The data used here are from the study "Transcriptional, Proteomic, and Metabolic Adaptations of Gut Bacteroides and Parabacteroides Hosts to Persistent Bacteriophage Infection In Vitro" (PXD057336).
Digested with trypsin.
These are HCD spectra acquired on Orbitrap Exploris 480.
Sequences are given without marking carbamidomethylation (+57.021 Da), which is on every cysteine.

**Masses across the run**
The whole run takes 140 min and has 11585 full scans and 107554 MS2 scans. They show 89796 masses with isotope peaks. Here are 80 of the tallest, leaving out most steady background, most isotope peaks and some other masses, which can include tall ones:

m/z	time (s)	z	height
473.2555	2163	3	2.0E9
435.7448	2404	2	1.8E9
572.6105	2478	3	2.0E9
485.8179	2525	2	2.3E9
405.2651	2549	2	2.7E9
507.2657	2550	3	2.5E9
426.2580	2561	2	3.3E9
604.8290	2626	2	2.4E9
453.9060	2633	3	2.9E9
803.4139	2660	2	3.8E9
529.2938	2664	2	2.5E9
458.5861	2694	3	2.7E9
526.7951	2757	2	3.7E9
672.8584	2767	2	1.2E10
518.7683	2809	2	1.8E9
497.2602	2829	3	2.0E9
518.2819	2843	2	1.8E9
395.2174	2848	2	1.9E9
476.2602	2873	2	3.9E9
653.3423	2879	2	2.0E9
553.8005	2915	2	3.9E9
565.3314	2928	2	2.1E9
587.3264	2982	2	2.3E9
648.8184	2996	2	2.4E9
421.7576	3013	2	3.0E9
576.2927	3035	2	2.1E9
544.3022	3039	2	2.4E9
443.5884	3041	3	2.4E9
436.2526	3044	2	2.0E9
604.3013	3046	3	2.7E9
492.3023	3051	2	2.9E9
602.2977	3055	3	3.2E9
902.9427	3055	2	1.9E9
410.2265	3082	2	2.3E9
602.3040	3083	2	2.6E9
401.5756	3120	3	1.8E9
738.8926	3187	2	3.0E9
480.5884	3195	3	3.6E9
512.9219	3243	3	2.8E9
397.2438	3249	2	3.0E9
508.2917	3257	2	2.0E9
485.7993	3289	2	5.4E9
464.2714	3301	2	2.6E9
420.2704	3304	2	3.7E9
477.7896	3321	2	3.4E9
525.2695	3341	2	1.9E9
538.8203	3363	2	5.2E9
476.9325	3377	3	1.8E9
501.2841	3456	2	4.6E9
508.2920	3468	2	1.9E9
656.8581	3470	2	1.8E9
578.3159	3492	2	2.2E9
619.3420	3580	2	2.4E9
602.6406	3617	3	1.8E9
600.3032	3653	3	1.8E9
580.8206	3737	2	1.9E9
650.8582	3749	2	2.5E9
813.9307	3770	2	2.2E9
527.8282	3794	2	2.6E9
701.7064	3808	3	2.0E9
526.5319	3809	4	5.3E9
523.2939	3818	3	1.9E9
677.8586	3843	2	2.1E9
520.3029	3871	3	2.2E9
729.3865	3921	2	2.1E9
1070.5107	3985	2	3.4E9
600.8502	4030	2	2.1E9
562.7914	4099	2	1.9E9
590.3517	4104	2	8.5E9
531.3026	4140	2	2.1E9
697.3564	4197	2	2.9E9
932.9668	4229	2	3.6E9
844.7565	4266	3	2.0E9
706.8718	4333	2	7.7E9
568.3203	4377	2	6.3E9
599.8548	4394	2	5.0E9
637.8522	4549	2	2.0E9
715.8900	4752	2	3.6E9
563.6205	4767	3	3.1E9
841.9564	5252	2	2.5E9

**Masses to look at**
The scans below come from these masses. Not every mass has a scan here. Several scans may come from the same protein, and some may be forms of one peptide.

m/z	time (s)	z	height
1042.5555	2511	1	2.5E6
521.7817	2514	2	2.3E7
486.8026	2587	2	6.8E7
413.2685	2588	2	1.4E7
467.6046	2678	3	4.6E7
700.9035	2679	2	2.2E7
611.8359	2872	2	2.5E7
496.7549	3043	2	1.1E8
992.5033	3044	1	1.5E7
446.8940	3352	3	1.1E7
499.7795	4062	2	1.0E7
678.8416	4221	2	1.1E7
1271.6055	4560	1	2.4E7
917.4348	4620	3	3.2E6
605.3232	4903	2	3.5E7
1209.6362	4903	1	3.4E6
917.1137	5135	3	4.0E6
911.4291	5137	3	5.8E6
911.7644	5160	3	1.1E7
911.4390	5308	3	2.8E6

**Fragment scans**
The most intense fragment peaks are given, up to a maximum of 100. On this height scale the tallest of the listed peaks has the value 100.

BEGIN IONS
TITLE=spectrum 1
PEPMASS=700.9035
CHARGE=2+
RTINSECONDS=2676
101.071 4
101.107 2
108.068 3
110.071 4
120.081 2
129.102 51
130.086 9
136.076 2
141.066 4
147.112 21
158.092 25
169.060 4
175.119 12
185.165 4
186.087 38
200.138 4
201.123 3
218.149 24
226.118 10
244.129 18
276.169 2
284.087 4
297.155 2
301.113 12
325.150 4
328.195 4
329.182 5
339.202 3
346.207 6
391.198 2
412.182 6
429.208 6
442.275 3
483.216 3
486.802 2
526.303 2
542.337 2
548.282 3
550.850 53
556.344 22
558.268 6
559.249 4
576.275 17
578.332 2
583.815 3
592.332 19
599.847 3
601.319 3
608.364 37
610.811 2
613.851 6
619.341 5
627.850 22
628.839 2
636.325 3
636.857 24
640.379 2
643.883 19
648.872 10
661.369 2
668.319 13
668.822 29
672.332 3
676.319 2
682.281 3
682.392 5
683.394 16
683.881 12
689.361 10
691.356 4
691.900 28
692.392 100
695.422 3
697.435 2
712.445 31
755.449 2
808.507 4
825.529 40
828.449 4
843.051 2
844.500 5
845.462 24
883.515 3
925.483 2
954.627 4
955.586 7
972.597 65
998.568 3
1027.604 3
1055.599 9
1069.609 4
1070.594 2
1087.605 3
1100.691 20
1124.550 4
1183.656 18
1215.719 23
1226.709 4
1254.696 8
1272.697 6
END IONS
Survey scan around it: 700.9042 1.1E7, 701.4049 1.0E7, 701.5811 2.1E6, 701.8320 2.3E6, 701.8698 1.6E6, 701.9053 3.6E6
Plausible peptides: {"NADKFIRPLQAK": "99%"}
Source protein: DUF1735 domain-containing protein (DWZ32_19125, A0AB37M8Z0, Bacteroides intestinalis)
Marked peaks: 101.07 is imm. Q | 101.11 is imm. K | 120.08 is imm. F | 129.10 is y1-H2O | 130.09 is y1-NH3 | 147.11 is y1 | 158.09 is a2 | 169.06 is b2-NH3 | 186.09 is b2 | 200.14 is y2-H2O | 201.12 is y2-NH3 | 218.15 is y2 | 244.13 is internal DK | 276.17 is internal KF | 284.09 is b3-NH3 | 301.11 is b3 | 328.20 is y3-H2O | 329.18 is y3-NH3 | 339.20 is internal PLQ | 346.21 is y3 | 391.20 is internal DKF | 412.18 is b4-NH3 | 429.21 is b4 | 486.80 is y8^2 | 542.34 is y9-NH3^2 | 548.28 is a5 | 550.85 is y9^2 | 556.34 is y5 | 558.27 is b5-H2O | 559.25 is b5-NH3 | 576.28 is b5 | 583.82 is b10-NH3^2 | 592.33 is b10^2 | 599.85 is y10-NH3^2 | 608.36 is y10^2 | 619.34 is b11-NH3^2 | 627.85 is b11^2 | 643.88 is y11^2 | 661.37 is a6 | 672.33 is b6-NH3 | 689.36 is b6 | 691.90 is prec-H2O^2 | 692.39 is prec-NH3^2 | 695.42 is y6-NH3 | 712.45 is y6 | 808.51 is y7-NH3 | 825.53 is y7 | 845.46 is b7 | 925.48 is b8-NH3 | 972.60 is y8 | 1027.60 is a9 | 1055.60 is b9 | 1100.69 is y9 | 1183.66 is b10 | 1215.72 is y10 | 1254.70 is b11

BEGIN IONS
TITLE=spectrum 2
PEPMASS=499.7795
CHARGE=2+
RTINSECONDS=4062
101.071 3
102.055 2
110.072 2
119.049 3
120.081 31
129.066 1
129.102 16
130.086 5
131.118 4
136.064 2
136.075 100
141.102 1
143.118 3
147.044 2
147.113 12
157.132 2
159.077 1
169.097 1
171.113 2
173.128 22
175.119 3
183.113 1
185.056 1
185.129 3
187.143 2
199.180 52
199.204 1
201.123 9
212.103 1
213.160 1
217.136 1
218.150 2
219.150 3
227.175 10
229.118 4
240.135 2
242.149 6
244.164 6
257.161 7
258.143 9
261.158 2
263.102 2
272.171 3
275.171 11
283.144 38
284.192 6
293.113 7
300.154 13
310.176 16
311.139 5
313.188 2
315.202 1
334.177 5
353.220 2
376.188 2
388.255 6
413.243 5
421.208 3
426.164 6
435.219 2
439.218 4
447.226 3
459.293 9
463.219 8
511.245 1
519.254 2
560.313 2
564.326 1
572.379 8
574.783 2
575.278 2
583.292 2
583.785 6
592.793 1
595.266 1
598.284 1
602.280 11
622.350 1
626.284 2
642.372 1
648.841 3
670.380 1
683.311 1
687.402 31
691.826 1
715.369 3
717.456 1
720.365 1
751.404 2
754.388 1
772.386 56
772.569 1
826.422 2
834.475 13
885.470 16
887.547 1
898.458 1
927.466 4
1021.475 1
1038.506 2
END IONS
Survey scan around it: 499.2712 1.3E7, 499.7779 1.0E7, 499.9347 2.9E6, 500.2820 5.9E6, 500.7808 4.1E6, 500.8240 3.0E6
Plausible peptides: {"LLGIYEYK": "99%"}
Source protein: DUF1735 domain-containing protein (DWZ32_19125, A0AB37M8Z0, Bacteroides intestinalis)
Marked peaks: 102.06 is imm. E | 129.10 is y1-H2O | 130.09 is y1-NH3 | 136.08 is imm. Y | 143.12 is internal LG-CO | 147.11 is y1 | 171.11 is internal LG | 199.18 is a2 | 227.18 is b2 | 293.11 is internal YE | 310.18 is y2 | 334.18 is internal GIY | 421.21 is y3-H2O | 439.22 is y3 | 463.22 is internal GIYE | 602.28 is y4 | 715.37 is y5 | 772.39 is y6 | 885.47 is y7

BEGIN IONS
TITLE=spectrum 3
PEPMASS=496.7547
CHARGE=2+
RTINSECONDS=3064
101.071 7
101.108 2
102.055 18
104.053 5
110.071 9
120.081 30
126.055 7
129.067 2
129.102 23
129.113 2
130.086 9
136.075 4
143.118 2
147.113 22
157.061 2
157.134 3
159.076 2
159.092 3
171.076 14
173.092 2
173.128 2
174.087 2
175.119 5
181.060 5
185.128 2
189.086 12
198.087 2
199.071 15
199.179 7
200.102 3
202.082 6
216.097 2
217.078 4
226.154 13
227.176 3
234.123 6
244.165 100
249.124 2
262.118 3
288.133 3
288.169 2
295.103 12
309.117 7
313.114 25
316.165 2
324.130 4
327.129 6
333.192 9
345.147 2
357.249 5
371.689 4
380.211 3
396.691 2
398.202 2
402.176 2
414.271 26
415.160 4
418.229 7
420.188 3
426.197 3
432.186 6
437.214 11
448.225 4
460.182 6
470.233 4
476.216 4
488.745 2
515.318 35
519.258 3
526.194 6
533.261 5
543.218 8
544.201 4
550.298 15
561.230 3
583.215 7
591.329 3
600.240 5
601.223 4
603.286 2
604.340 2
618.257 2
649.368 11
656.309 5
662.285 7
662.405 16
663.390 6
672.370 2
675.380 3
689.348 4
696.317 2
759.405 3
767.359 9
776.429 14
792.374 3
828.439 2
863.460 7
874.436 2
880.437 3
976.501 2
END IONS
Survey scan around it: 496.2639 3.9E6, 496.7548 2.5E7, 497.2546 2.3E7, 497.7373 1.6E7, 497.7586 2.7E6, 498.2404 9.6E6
Plausible peptides: {"ESNFTGLPK": "99%"}
Source protein: DUF1735 domain-containing protein (DWZ32_19125, A0AB37M8Z0, Bacteroides intestinalis)
Marked peaks: 101.11 is imm. K | 102.06 is a1 | 120.08 is imm. F | 129.10 is y1-H2O | 130.09 is y1-NH3 | 147.11 is y1 | 159.08 is internal TG | 174.09 is internal SN-CO | 189.09 is a2 | 199.07 is b2-H2O | 202.08 is internal SN | 226.15 is y2-H2O | 234.12 is internal NF-CO | 244.17 is y2 | 249.12 is internal FT | 262.12 is internal NF | 313.11 is b3-H2O | 357.25 is y3 | 414.27 is y4 | 420.19 is internal NFTG | 460.18 is b4-H2O | 515.32 is y5 | 561.23 is b5-H2O | 618.26 is b6-H2O | 759.41 is y7-NH3 | 776.43 is y7 | 863.46 is y8
Another precursor seems to contribute: LLAYDPSSK, 2+, precursor 497.27. Ions: 227.18 is b2 | 418.23 is y4 | 696.32 is y6 | 767.36 is y7 | 880.44 is y8

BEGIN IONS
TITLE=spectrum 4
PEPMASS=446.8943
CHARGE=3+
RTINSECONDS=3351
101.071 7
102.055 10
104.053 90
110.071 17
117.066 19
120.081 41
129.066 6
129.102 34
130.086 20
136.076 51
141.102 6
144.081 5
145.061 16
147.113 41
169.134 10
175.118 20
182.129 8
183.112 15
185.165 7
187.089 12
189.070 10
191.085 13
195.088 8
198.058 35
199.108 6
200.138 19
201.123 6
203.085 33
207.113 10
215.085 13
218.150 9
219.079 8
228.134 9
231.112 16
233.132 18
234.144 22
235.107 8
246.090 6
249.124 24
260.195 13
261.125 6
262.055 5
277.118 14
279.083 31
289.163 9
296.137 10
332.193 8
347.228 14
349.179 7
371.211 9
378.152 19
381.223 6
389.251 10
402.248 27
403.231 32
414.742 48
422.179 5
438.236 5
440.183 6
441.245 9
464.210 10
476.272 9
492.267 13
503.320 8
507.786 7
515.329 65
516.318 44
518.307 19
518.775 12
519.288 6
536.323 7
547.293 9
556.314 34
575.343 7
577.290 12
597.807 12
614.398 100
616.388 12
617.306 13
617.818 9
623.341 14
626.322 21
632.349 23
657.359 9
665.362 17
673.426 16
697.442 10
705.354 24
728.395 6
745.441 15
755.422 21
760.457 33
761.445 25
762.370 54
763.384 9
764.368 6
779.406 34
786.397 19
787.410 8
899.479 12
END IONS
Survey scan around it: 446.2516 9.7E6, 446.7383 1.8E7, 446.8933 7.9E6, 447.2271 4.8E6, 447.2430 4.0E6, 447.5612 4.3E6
Plausible peptides: {"SGTGHLYFELSK": "99%"}
Source protein: DUF1735 domain-containing protein (DWZ32_19125, A0AB37M8Z0, Bacteroides intestinalis)
Marked peaks: 102.06 is imm. E | 110.07 is imm. H | 117.07 is a2 | 120.08 is imm. F | 129.10 is y1-H2O | 130.09 is y1-NH3 | 136.08 is imm. Y | 145.06 is b2 | 147.11 is y1 | 234.14 is y2 | 296.14 is internal TGH | 347.23 is y3 | 422.18 is b5-H2O | 440.18 is b5 | 441.25 is y7-H2O^2 | 476.27 is y4 | 518.78 is y8^2 | 547.29 is y9^2 | 597.81 is y10^2 | 623.34 is y5 | 626.32 is y11^2 | 786.40 is y6 | 899.48 is y7

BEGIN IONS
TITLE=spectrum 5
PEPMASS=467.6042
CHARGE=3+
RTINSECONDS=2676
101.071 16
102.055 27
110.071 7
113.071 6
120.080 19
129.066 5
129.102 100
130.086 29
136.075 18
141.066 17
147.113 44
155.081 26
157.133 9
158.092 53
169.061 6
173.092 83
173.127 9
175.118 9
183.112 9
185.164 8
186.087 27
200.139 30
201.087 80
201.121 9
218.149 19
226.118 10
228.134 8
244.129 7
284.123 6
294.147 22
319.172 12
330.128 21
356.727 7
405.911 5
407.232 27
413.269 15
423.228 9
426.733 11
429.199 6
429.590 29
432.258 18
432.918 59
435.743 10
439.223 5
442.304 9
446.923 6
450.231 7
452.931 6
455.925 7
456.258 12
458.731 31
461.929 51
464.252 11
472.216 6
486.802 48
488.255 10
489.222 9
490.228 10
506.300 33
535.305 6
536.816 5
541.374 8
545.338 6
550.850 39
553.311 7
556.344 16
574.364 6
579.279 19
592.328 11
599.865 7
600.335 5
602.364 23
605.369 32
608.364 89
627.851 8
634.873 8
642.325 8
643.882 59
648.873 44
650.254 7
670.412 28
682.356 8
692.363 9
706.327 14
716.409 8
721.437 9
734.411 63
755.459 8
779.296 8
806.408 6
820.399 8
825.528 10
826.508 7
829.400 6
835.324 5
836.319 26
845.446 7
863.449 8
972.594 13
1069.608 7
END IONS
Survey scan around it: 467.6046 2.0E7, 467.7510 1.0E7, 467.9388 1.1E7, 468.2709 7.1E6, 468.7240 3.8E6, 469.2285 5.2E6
The same neutral mass as scan 1, at another charge and at about the same time. The peaks in common include that scan's y2, y5, y7, y8, y8^2, y9^2, y10^2 and y11^2.
Plausible peptides: {"NADKFIRPLQAK": "99%"}
Source protein: DUF1735 domain-containing protein (DWZ32_19125, A0AB37M8Z0, Bacteroides intestinalis)
Marked peaks: 101.07 is imm. Q | 120.08 is imm. F | 129.10 is y1-H2O | 130.09 is y1-NH3 | 147.11 is y1 | 158.09 is a2 | 169.06 is b2-NH3 | 186.09 is b2 | 200.14 is y2-H2O | 201.12 is y2-NH3 | 218.15 is y2 | 356.73 is y6^2 | 405.91 is y10^3 | 413.27 is y7^2 | 429.59 is y11^3 | 461.93 is prec-NH3^3 | 486.80 is y8^2 | 550.85 is y9^2 | 556.34 is y5 | 592.33 is b10^2 | 608.36 is y10^2 | 627.85 is b11^2 | 634.87 is y11-H2O^2 | 643.88 is y11^2 | 825.53 is y7 | 972.59 is y8
Another precursor seems to contribute: AEEVVLM[Oxidation]K, 2+, precursor 467.75. Ions: 201.09 is b2 | 294.15 is y2 | 330.13 is b3 | 407.23 is y3 | 429.20 is b4 | 506.30 is y4 | 605.37 is y5 | 734.41 is y6 | 863.45 is y7

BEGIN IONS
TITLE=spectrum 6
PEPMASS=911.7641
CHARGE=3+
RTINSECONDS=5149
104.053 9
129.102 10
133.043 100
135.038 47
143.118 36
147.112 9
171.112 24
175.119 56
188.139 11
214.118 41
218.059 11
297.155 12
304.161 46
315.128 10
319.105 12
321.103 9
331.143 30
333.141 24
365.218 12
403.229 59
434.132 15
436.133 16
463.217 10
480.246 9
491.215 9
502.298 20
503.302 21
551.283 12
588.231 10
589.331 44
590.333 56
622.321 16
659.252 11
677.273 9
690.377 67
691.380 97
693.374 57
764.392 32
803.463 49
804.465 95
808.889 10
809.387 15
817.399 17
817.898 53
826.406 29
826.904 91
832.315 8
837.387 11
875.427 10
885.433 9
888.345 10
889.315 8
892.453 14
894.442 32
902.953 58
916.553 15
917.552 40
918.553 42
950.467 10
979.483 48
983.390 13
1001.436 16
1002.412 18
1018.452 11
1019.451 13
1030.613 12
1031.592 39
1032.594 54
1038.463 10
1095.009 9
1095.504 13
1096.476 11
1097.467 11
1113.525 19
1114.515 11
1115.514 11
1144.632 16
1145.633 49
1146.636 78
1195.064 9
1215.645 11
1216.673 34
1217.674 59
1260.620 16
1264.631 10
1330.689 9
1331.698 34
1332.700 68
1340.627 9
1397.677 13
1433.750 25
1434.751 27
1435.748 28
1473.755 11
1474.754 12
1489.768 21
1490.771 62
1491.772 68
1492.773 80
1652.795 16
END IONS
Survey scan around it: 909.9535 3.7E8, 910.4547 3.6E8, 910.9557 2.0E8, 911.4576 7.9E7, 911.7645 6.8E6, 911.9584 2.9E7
Plausible peptides: {"VNMSILGNHDEAGMGN[Deamidated]LSQAAAADFAK": "55%", "VNMSILGN[Deamidated]HDEAGMGNLSQAAAADFAK": "20%", "VNMSILGNHDEAGMGNLSQAAAADFAK with an M+1 precursor": "10%"}
Source protein: DUF1735 domain-containing protein (DWZ32_19125, A0AB37M8Z0, Bacteroides intestinalis)
Marked peaks, assuming the first: 104.05 is imm. M | 129.10 is y1-H2O | 147.11 is y1 | 214.12 is b2 | 365.22 is y3 | 463.22 is y4-NH3 | 480.25 is y4 | 551.28 is y5 | 622.32 is y6 | 764.39 is y8 | 875.43 is y9-NH3 | 892.45 is y9 | 979.48 is y10 | 1001.44 is y20-NH3^2 | 1038.46 is y21^2 | 1095.01 is y22^2 | 1095.50 is y22^2 iso1 | 1195.06 is y24^2 | 1264.63 is y13

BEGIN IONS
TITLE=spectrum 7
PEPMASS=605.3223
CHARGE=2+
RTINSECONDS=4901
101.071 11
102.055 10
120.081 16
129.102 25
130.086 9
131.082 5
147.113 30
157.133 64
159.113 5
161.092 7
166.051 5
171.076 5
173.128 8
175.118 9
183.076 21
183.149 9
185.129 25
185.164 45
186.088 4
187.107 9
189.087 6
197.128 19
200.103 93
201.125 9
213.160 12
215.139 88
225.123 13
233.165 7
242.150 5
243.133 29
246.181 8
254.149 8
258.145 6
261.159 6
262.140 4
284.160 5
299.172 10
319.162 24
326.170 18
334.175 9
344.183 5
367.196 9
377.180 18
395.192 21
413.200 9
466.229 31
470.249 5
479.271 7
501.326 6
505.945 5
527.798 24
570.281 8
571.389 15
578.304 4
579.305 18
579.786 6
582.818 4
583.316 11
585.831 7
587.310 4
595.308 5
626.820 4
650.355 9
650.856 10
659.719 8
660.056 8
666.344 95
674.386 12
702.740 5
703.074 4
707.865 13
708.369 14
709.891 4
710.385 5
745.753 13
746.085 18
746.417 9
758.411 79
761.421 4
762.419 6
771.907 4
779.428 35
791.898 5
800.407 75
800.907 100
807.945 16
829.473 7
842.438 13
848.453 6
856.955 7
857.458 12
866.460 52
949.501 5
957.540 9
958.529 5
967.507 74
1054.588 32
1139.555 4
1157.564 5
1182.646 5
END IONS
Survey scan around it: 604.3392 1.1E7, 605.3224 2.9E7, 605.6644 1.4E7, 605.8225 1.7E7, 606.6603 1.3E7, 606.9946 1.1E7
Plausible peptides: {"ELTSISLFGDK": "99%"}
Source protein: DUF1735 domain-containing protein (DWZ32_19125, A0AB37M8Z0, Bacteroides intestinalis)
Marked peaks: 102.06 is a1 | 120.08 is imm. F | 129.10 is y1-H2O | 130.09 is y1-NH3 | 147.11 is y1 | 215.14 is a2 | 225.12 is b2-H2O | 243.13 is b2 | 262.14 is y2 | 319.16 is y3 | 326.17 is b3-H2O | 344.18 is b3 | 413.20 is b4-H2O | 466.23 is y4 | 666.34 is y6 | 761.42 is y7-H2O | 779.43 is y7 | 848.45 is y8-H2O | 866.46 is y8 | 949.50 is y9-H2O | 967.51 is y9

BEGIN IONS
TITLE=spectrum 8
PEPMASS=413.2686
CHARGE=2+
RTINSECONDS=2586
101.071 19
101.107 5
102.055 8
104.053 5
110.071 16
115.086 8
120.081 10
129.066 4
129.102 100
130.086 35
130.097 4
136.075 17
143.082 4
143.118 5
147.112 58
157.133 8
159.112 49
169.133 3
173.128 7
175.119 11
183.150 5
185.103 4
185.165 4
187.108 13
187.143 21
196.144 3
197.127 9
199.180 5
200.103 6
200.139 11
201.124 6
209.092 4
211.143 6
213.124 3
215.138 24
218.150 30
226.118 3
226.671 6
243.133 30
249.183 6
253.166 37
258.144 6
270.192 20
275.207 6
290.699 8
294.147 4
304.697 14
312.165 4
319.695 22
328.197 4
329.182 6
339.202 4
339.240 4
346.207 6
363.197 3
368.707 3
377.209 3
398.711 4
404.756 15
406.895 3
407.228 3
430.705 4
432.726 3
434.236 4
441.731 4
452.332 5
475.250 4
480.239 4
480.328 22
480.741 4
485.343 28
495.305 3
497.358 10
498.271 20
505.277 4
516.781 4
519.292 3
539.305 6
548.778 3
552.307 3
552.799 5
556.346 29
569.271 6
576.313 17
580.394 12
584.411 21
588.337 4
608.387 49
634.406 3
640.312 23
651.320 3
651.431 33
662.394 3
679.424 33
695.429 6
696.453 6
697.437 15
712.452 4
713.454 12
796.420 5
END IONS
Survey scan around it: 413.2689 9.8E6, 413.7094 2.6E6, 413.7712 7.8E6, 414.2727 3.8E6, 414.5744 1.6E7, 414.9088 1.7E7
Relative to scan 5, the neutral mass is about 575.27 Da lighter. Recurring here: scan 5's y1, y2 and y5. Shifted by that mass, divided by the ion's charge: that scan's b10^2 to 304.70 (b5^2 here).
Plausible peptides: {"IRPLQAK": "95%"}
Source protein: DUF1735 domain-containing protein (DWZ32_19125, A0AB37M8Z0, Bacteroides intestinalis)
Marked peaks: 101.07 is imm. Q | 101.11 is imm. K | 129.10 is y1-H2O | 130.09 is y1-NH3 | 147.11 is y1 | 200.14 is y2-H2O | 201.12 is y2-NH3 | 218.15 is y2 | 253.17 is b2-NH3 | 270.19 is b2 | 304.70 is b5^2 | 328.20 is y3-H2O | 329.18 is y3-NH3 | 339.20 is internal PLQ | 346.21 is y3 | 404.76 is prec-NH3^2 | 452.33 is a4 | 480.33 is b4 | 495.31 is internal RPLQ | 556.35 is y5 | 580.39 is a5 | 608.39 is b5 | 651.43 is a6 | 662.39 is b6-NH3 | 679.42 is b6 | 712.45 is y6

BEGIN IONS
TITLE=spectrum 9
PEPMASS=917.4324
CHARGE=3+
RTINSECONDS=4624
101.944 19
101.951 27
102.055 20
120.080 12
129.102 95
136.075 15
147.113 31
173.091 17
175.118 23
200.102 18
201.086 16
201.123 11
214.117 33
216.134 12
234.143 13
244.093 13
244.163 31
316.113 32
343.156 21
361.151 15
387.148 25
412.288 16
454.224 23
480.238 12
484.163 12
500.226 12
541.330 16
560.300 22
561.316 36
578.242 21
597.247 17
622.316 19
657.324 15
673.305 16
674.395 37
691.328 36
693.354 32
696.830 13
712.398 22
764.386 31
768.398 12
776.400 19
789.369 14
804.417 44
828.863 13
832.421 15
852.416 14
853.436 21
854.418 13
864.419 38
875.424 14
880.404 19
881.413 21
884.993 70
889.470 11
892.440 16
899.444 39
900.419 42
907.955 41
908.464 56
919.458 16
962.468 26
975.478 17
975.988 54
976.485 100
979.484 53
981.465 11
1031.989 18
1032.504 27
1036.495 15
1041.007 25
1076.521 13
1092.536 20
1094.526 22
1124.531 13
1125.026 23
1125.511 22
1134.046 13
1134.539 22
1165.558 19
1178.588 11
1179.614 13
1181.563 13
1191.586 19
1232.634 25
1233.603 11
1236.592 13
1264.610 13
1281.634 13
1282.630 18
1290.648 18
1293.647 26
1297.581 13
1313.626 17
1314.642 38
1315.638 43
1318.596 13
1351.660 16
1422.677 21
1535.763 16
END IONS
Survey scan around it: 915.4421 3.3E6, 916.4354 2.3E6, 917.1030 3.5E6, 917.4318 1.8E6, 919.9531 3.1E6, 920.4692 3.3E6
Plausible peptides: {"VNM[Oxidation]SILGNHDEAGMGNLSQAAAADFAK with an M+2 precursor": "75%", "VNM[Oxidation]SILGNHDEAGMGN[Deamidated]LSQAAAADFAK with an M+1 precursor": "10%"}
Source protein: DUF1735 domain-containing protein (DWZ32_19125, A0AB37M8Z0, Bacteroides intestinalis)
Marked peaks, assuming the first: 102.06 is imm. E | 120.08 is imm. F | 129.10 is y1-H2O | 147.11 is y1 | 201.12 is y2-NH3 | 214.12 is b2 | 361.15 is b3 | 480.24 is y4 | 622.32 is y6 | 657.32 is b6-NH3 | 693.35 is y7 | 764.39 is y8 | 828.86 is b16^2 | 875.42 is y9-NH3 | 892.44 is y9 | 962.47 is y10-NH3 | 979.48 is y10 | 1094.53 is y22^2 | 1297.58 is b12

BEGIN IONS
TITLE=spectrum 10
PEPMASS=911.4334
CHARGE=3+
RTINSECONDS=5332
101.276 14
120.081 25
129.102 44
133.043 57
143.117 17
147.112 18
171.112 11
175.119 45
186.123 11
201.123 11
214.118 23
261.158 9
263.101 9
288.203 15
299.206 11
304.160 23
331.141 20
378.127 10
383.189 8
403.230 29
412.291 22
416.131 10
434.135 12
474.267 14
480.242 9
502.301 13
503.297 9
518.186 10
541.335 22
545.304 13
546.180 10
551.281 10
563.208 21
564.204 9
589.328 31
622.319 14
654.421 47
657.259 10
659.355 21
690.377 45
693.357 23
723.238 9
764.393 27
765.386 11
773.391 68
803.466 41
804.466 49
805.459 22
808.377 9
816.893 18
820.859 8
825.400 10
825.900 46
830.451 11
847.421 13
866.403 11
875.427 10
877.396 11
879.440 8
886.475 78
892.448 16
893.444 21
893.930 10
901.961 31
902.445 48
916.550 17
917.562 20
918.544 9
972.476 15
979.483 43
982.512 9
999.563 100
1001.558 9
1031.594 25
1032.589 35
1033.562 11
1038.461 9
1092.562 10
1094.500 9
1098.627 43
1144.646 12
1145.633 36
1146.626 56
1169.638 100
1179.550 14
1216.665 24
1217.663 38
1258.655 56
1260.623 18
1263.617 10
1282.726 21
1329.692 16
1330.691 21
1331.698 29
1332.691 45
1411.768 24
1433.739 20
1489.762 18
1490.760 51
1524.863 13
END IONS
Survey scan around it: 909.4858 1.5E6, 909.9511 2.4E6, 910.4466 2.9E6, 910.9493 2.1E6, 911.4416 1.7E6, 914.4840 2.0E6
Plausible peptides: {"VNMSILGNHDEAGMGNLSQAAAADFAK": "90%"}
Source protein: DUF1735 domain-containing protein (DWZ32_19125, A0AB37M8Z0, Bacteroides intestinalis)
Marked peaks: 120.08 is imm. F | 129.10 is y1-H2O | 147.11 is y1 | 186.12 is a2 | 201.12 is y2-NH3 | 214.12 is b2 | 480.24 is y4 | 551.28 is y5 | 622.32 is y6 | 693.36 is y7 | 764.39 is y8 | 820.86 is b16^2 | 875.43 is y9-NH3 | 877.40 is b17^2 | 892.45 is y9 | 979.48 is y10 | 1092.56 is y11 | 1094.50 is y22^2 | 1263.62 is y13
Another precursor seems to contribute: GICGTDANNLLTSVVER, 2+, precursor 909.94. Ions: 171.11 is b2 | 175.12 is y1 | 304.16 is y2 | 331.14 is b3 | 403.23 is y3 | 589.33 is y5 | 690.38 is y6 | 1330.69 is y12

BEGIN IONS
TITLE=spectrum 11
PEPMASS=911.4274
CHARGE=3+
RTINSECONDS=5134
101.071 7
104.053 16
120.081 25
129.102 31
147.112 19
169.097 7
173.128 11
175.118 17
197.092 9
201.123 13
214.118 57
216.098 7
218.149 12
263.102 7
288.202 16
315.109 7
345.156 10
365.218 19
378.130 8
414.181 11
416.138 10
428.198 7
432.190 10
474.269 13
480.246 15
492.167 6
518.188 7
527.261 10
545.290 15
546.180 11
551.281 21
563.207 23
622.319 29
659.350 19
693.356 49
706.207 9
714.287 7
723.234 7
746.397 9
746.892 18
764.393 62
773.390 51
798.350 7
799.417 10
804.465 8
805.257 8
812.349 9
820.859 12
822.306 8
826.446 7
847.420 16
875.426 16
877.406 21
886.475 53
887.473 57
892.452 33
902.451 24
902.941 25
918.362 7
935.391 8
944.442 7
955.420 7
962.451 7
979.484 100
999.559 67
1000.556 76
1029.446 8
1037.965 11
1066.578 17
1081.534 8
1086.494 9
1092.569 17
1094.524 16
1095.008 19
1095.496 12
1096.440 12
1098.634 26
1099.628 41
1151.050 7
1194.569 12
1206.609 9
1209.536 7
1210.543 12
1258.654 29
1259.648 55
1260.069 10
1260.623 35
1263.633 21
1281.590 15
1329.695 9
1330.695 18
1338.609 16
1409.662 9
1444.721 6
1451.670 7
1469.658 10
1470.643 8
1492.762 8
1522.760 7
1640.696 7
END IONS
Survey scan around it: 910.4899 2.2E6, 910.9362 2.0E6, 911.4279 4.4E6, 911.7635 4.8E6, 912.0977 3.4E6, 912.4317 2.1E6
Same precursor as scan 10, but 3 min earlier. The peaks in common include scan 10's y5, y6, y7, y8, y9, y10, y11 and y13.
Plausible peptides: {"VNMSILGNHDEAGMGNLSQAAAADFAK": "99%"}
Source protein: DUF1735 domain-containing protein (DWZ32_19125, A0AB37M8Z0, Bacteroides intestinalis)
Marked peaks: 101.07 is imm. Q | 104.05 is imm. M | 120.08 is imm. F | 129.10 is y1-H2O | 147.11 is y1 | 197.09 is b2-NH3 | 201.12 is y2-NH3 | 214.12 is b2 | 216.10 is internal SQ | 218.15 is y2 | 345.16 is b3 | 365.22 is y3 | 414.18 is b4-H2O | 432.19 is b4 | 480.25 is y4 | 527.26 is b5-H2O | 551.28 is y5 | 622.32 is y6 | 693.36 is y7 | 764.39 is y8 | 812.35 is b16-NH3^2 | 820.86 is b16^2 | 875.43 is y9-NH3 | 877.41 is b17^2 | 892.45 is y9 | 962.45 is y10-NH3 | 979.48 is y10 | 1029.45 is y21-NH3^2 | 1037.97 is y21^2 | 1092.57 is y11 | 1151.05 is y23^2 | 1194.57 is y24^2 | 1206.61 is y12 | 1210.54 is b11 | 1263.63 is y13 | 1281.59 is b12 | 1338.61 is b13 | 1469.66 is b14
Another precursor seems to contribute: FDDNACVLLNNAGEIR, 2+, precursor 910.92. Ions: 175.12 is y1 | 263.10 is b2 | 288.20 is y2 | 378.13 is b3 | 474.27 is y4 | 563.21 is b5 | 659.35 is y6 | 723.23 is b6 | 773.39 is y7 | 822.31 is b7 | 886.48 is y8 | 935.39 is b8 | 999.56 is y9 | 1258.65 is y11 | 1329.70 is y12

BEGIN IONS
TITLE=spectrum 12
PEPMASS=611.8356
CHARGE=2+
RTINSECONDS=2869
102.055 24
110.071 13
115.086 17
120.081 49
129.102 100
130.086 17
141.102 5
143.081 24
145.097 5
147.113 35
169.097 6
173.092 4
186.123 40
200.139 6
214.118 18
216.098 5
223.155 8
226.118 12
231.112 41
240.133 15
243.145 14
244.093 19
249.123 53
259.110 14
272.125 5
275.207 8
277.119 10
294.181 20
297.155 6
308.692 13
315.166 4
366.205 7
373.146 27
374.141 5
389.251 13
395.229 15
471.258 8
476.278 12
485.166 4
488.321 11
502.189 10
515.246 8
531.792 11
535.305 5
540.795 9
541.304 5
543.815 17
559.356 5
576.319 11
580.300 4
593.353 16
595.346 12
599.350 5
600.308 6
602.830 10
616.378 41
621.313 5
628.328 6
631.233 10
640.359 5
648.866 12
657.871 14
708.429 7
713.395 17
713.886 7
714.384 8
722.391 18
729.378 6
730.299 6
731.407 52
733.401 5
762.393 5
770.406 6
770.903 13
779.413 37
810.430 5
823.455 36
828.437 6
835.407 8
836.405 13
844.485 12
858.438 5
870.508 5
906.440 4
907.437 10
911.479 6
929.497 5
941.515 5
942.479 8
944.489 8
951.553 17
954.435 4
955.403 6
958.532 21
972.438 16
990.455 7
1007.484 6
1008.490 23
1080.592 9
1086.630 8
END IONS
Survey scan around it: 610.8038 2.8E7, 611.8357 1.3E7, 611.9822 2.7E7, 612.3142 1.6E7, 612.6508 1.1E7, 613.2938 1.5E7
Plausible peptides: {"AAEKDITVTFK": "99%"}
Source protein: DUF1735 domain-containing protein (DWZ32_19125, A0AB37M8Z0, Bacteroides intestinalis)
Marked peaks: 102.06 is imm. E | 115.09 is a2 | 120.08 is imm. F | 129.10 is y1-H2O | 130.09 is y1-NH3 | 143.08 is b2 | 147.11 is y1 | 249.12 is b5-H2O^2 | 272.13 is b3 | 294.18 is y2 | 395.23 is y3 | 476.28 is y8^2 | 515.25 is b5 | 531.79 is y9-H2O^2 | 540.80 is y9^2 | 576.32 is y10^2 | 595.35 is y5 | 602.83 is prec-H2O^2 | 628.33 is b6 | 708.43 is y6 | 729.38 is b7 | 810.43 is b8-H2O | 823.46 is y7 | 911.48 is b9-H2O | 929.50 is b9 | 951.55 is y8 | 1080.59 is y9
Another precursor seems to contribute: EFNEEVKNIDGAVNKK, 3+, precursor 611.98. Ions: 275.21 is y2 | 277.12 is b2 | 389.25 is y3 | 488.32 is y4 | 559.36 is y5 | 616.38 is y6 | 731.41 is y7 | 844.49 is y8 | 958.53 is y9 | 990.46 is b8 | 1086.63 is y10

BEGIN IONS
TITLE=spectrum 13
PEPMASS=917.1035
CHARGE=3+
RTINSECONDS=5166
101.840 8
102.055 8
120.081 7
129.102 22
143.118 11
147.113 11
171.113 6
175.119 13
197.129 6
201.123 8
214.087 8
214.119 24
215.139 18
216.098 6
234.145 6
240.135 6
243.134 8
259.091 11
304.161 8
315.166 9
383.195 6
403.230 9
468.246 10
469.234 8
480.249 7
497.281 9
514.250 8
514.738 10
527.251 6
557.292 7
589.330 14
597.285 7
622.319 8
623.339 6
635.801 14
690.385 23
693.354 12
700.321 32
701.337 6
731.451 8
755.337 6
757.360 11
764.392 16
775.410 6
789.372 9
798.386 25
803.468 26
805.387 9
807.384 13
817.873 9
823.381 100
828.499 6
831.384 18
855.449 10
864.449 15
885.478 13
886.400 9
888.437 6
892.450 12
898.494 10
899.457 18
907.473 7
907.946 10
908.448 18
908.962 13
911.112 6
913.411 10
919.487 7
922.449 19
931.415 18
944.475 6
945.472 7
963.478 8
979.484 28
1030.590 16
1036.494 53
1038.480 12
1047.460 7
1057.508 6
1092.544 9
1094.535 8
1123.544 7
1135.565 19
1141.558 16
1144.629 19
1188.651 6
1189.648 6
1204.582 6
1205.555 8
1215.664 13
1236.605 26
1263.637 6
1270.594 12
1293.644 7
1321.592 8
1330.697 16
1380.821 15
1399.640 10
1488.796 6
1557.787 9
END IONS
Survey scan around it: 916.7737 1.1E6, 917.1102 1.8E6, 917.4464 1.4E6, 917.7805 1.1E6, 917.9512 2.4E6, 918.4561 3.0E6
Plausible peptides: {"VNMSILGNHDEAGM[Oxidation]GNLSQAAAADFAK with an M+1 precursor": "55%", "VNM[Oxidation]SILGNHDEAGMGNLSQAAAADFAK with an M+1 precursor": "30%"}
Source protein: DUF1735 domain-containing protein (DWZ32_19125, A0AB37M8Z0, Bacteroides intestinalis)
Marked peaks, assuming the first: 102.06 is imm. E | 120.08 is imm. F | 129.10 is y1-H2O | 147.11 is y1 | 201.12 is y2-NH3 | 214.12 is b2 | 480.25 is y4 | 622.32 is y6 | 693.35 is y7 | 764.39 is y8 | 892.45 is y9 | 979.48 is y10 | 1263.64 is y13 | 1321.59 is b13-NH3

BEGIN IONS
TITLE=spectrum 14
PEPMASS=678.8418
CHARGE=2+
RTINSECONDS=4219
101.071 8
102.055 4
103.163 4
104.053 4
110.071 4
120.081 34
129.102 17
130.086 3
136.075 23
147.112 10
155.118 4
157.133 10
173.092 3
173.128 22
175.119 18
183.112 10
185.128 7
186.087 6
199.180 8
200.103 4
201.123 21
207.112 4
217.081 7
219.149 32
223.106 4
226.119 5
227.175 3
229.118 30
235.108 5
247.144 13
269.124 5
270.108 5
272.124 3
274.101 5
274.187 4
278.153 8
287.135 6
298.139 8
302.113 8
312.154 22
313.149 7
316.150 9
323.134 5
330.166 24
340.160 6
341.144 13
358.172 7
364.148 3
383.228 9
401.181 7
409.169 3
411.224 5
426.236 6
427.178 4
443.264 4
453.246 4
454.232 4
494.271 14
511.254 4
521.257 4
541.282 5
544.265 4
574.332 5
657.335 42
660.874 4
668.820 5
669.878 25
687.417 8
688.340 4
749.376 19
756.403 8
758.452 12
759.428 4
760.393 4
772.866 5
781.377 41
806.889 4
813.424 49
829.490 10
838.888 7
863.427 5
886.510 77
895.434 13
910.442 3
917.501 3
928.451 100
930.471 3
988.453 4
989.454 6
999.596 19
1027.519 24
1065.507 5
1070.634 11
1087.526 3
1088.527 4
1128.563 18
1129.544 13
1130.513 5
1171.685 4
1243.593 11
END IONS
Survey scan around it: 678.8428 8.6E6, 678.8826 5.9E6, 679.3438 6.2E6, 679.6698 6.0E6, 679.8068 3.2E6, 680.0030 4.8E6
Plausible peptides: {"LDTVDGVYGYVR": "99%"}
Source protein: DUF1735 domain-containing protein (DWZ32_19125, A0AB37M8Z0, Bacteroides intestinalis)
Marked peaks: 136.08 is imm. Y | 175.12 is y1 | 201.12 is a2 | 229.12 is b2 | 272.12 is internal VDG | 274.19 is y2 | 298.14 is internal DTV-H2O | 312.15 is b3-H2O | 316.15 is internal DTV | 330.17 is b3 | 411.22 is b4-H2O | 494.27 is y4 | 544.27 is b5 | 657.34 is y5 | 756.40 is y6 | 813.42 is y7 | 910.44 is y8-H2O | 928.45 is y8 | 1027.52 is y9 | 1128.56 is y10 | 1243.59 is y11
Another precursor seems to contribute: QGTAIGAAINLATR, 2+, precursor 678.88. Ions: 186.09 is b2 | 287.14 is b3 | 358.17 is b4 | 574.33 is y5 | 687.42 is y6 | 758.45 is y7 | 829.49 is y8 | 886.51 is y9 | 999.60 is y10 | 1070.63 is y11 | 1171.69 is y12

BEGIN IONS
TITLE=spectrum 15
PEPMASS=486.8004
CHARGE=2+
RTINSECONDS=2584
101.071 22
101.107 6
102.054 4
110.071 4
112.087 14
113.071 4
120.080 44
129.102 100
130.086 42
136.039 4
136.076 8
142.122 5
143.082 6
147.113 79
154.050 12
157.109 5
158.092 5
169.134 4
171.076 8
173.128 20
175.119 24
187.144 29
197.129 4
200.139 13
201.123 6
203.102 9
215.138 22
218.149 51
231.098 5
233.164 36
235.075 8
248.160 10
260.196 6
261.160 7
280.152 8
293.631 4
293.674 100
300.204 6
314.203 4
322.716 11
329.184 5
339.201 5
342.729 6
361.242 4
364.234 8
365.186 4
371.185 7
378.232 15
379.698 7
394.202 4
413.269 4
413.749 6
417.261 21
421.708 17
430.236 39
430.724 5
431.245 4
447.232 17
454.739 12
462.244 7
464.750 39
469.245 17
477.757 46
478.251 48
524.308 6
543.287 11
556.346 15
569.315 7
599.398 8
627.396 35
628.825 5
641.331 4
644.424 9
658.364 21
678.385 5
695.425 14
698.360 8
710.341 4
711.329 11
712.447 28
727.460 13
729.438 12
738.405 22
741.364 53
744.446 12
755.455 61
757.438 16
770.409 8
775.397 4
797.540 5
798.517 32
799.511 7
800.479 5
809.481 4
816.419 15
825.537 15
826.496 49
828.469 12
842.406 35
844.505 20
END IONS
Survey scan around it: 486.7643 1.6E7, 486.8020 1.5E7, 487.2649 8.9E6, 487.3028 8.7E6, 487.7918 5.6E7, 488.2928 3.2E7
Relative to scan 8, the neutral mass is about 147.06 Da heavier. The two peak together, so the shorter may have broken off the longer in the ion source. Recurring here: scan 8's y1, y2, y5 and y6. Moved by the same mass, divided by the ion's charge: that scan's b2 to 417.26 (b3 here), b4 to 627.40 (b5 here), b5 to 755.46 (b6 here), b5^2 to 378.23 (b6^2 here), b6 to 826.50 (b7 here).
Plausible peptides: {"FIRPLQAK": "99%"}
Source protein: DUF1735 domain-containing protein (DWZ32_19125, A0AB37M8Z0, Bacteroides intestinalis)
Marked peaks: 101.07 is imm. Q | 101.11 is imm. K | 112.09 is imm. R-NH3 | 120.08 is imm. F | 129.10 is y1-H2O | 130.09 is y1-NH3 | 147.11 is y1 | 200.14 is y2-H2O | 201.12 is y2-NH3 | 218.15 is y2 | 233.16 is a2 | 261.16 is b2 | 314.20 is b5^2 | 329.18 is y3-NH3 | 339.20 is internal PLQ | 378.23 is b6^2 | 413.27 is y7^2 | 413.75 is b7^2 | 417.26 is b3 | 556.35 is y5 | 627.40 is b5 | 695.43 is y6-NH3 | 712.45 is y6 | 727.46 is a6 | 755.46 is b6 | 825.54 is y7 | 826.50 is b7

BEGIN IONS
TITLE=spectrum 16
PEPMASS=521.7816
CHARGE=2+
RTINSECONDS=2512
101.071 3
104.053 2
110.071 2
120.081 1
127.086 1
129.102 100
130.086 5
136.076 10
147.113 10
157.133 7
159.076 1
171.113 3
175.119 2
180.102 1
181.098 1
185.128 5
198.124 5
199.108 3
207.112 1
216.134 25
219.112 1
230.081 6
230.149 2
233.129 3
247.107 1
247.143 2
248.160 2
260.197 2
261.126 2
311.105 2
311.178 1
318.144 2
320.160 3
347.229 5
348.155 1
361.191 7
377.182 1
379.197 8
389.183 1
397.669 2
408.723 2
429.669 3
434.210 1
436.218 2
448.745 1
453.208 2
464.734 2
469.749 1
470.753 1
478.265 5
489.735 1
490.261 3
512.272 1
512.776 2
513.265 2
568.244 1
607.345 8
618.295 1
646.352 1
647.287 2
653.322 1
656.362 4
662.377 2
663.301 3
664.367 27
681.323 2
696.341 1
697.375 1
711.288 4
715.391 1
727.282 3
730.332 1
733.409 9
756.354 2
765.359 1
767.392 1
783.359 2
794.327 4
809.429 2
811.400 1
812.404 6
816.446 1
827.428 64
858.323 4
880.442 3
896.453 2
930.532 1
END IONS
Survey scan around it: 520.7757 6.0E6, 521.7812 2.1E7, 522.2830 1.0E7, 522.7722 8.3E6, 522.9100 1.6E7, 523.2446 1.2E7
Plausible peptides: {"SKYGPYSLK": "99%"}
Source protein: DUF1735 domain-containing protein (DWZ32_19125, A0AB37M8Z0, Bacteroides intestinalis)
Marked peaks: 129.10 is y1-H2O | 130.09 is y1-NH3 | 136.08 is imm. Y | 147.11 is y1 | 198.12 is b2-H2O | 199.11 is b2-NH3 | 216.13 is b2 | 260.20 is y2 | 318.14 is internal YGP | 347.23 is y3 | 348.16 is internal PYS | 379.20 is b3 | 436.22 is b4 | 469.75 is y8-NH3^2 | 478.27 is y8^2 | 512.78 is prec-H2O^2 | 513.27 is prec-NH3^2 | 607.35 is y5 | 646.35 is y6-H2O | 664.37 is y6 | 696.34 is b6 | 765.36 is b7-H2O | 783.36 is b7 | 827.43 is y7 | 896.45 is b8

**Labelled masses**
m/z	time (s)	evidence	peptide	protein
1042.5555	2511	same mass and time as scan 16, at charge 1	SKYGPYSLK	DUF1735 domain-containing protein (A0AB37M8Z0)
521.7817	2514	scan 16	SKYGPYSLK	DUF1735 domain-containing protein (A0AB37M8Z0)
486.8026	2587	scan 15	FIRPLQAK	DUF1735 domain-containing protein (A0AB37M8Z0)
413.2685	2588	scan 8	IRPLQAK	DUF1735 domain-containing protein (A0AB37M8Z0)
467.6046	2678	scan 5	NADKFIRPLQAK	DUF1735 domain-containing protein (A0AB37M8Z0)
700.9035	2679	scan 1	NADKFIRPLQAK	DUF1735 domain-containing protein (A0AB37M8Z0)
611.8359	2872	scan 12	AAEKDITVTFK	DUF1735 domain-containing protein (A0AB37M8Z0)
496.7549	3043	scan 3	ESNFTGLPK	DUF1735 domain-containing protein (A0AB37M8Z0)
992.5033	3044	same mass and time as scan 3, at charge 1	ESNFTGLPK	DUF1735 domain-containing protein (A0AB37M8Z0)
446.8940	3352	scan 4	SGTGHLYFELSK	DUF1735 domain-containing protein (A0AB37M8Z0)
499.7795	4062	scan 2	LLGIYEYK	DUF1735 domain-containing protein (A0AB37M8Z0)
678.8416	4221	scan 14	LDTVDGVYGYVR	DUF1735 domain-containing protein (A0AB37M8Z0)
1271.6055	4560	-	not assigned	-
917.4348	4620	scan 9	VNM[Oxidation]SILGNHDEAGMGNLSQAAAADFAK with an M+2 precursor (uncertain)	DUF1735 domain-containing protein (A0AB37M8Z0)
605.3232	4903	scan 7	ELTSISLFGDK	DUF1735 domain-containing protein (A0AB37M8Z0)
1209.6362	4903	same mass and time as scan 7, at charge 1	ELTSISLFGDK	DUF1735 domain-containing protein (A0AB37M8Z0)
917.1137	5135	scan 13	VNMSILGNHDEAGM[Oxidation]GNLSQAAAADFAK with an M+1 precursor (site uncertain)	DUF1735 domain-containing protein (A0AB37M8Z0)
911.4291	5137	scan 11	VNMSILGNHDEAGMGNLSQAAAADFAK	DUF1735 domain-containing protein (A0AB37M8Z0)
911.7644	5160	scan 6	VNMSILGNHDEAGMGN[Deamidated]LSQAAAADFAK (modification uncertain)	DUF1735 domain-containing protein (A0AB37M8Z0)
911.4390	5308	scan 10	VNMSILGNHDEAGMGNLSQAAAADFAK	DUF1735 domain-containing protein (A0AB37M8Z0)

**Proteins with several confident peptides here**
- Scans 1, 2, 3, 4, 5, 6, 7, 8, 9, 10, 11, 12, 13, 14, 15 and 16: 11 peptides of DUF1735 domain-containing protein (DWZ32_19125, A0AB37M8Z0, Bacteroides intestinalis). These scans cover residues 43-54, 61-94, 254-265, 269-295, 349-356 and 392-409 of its 660 residues.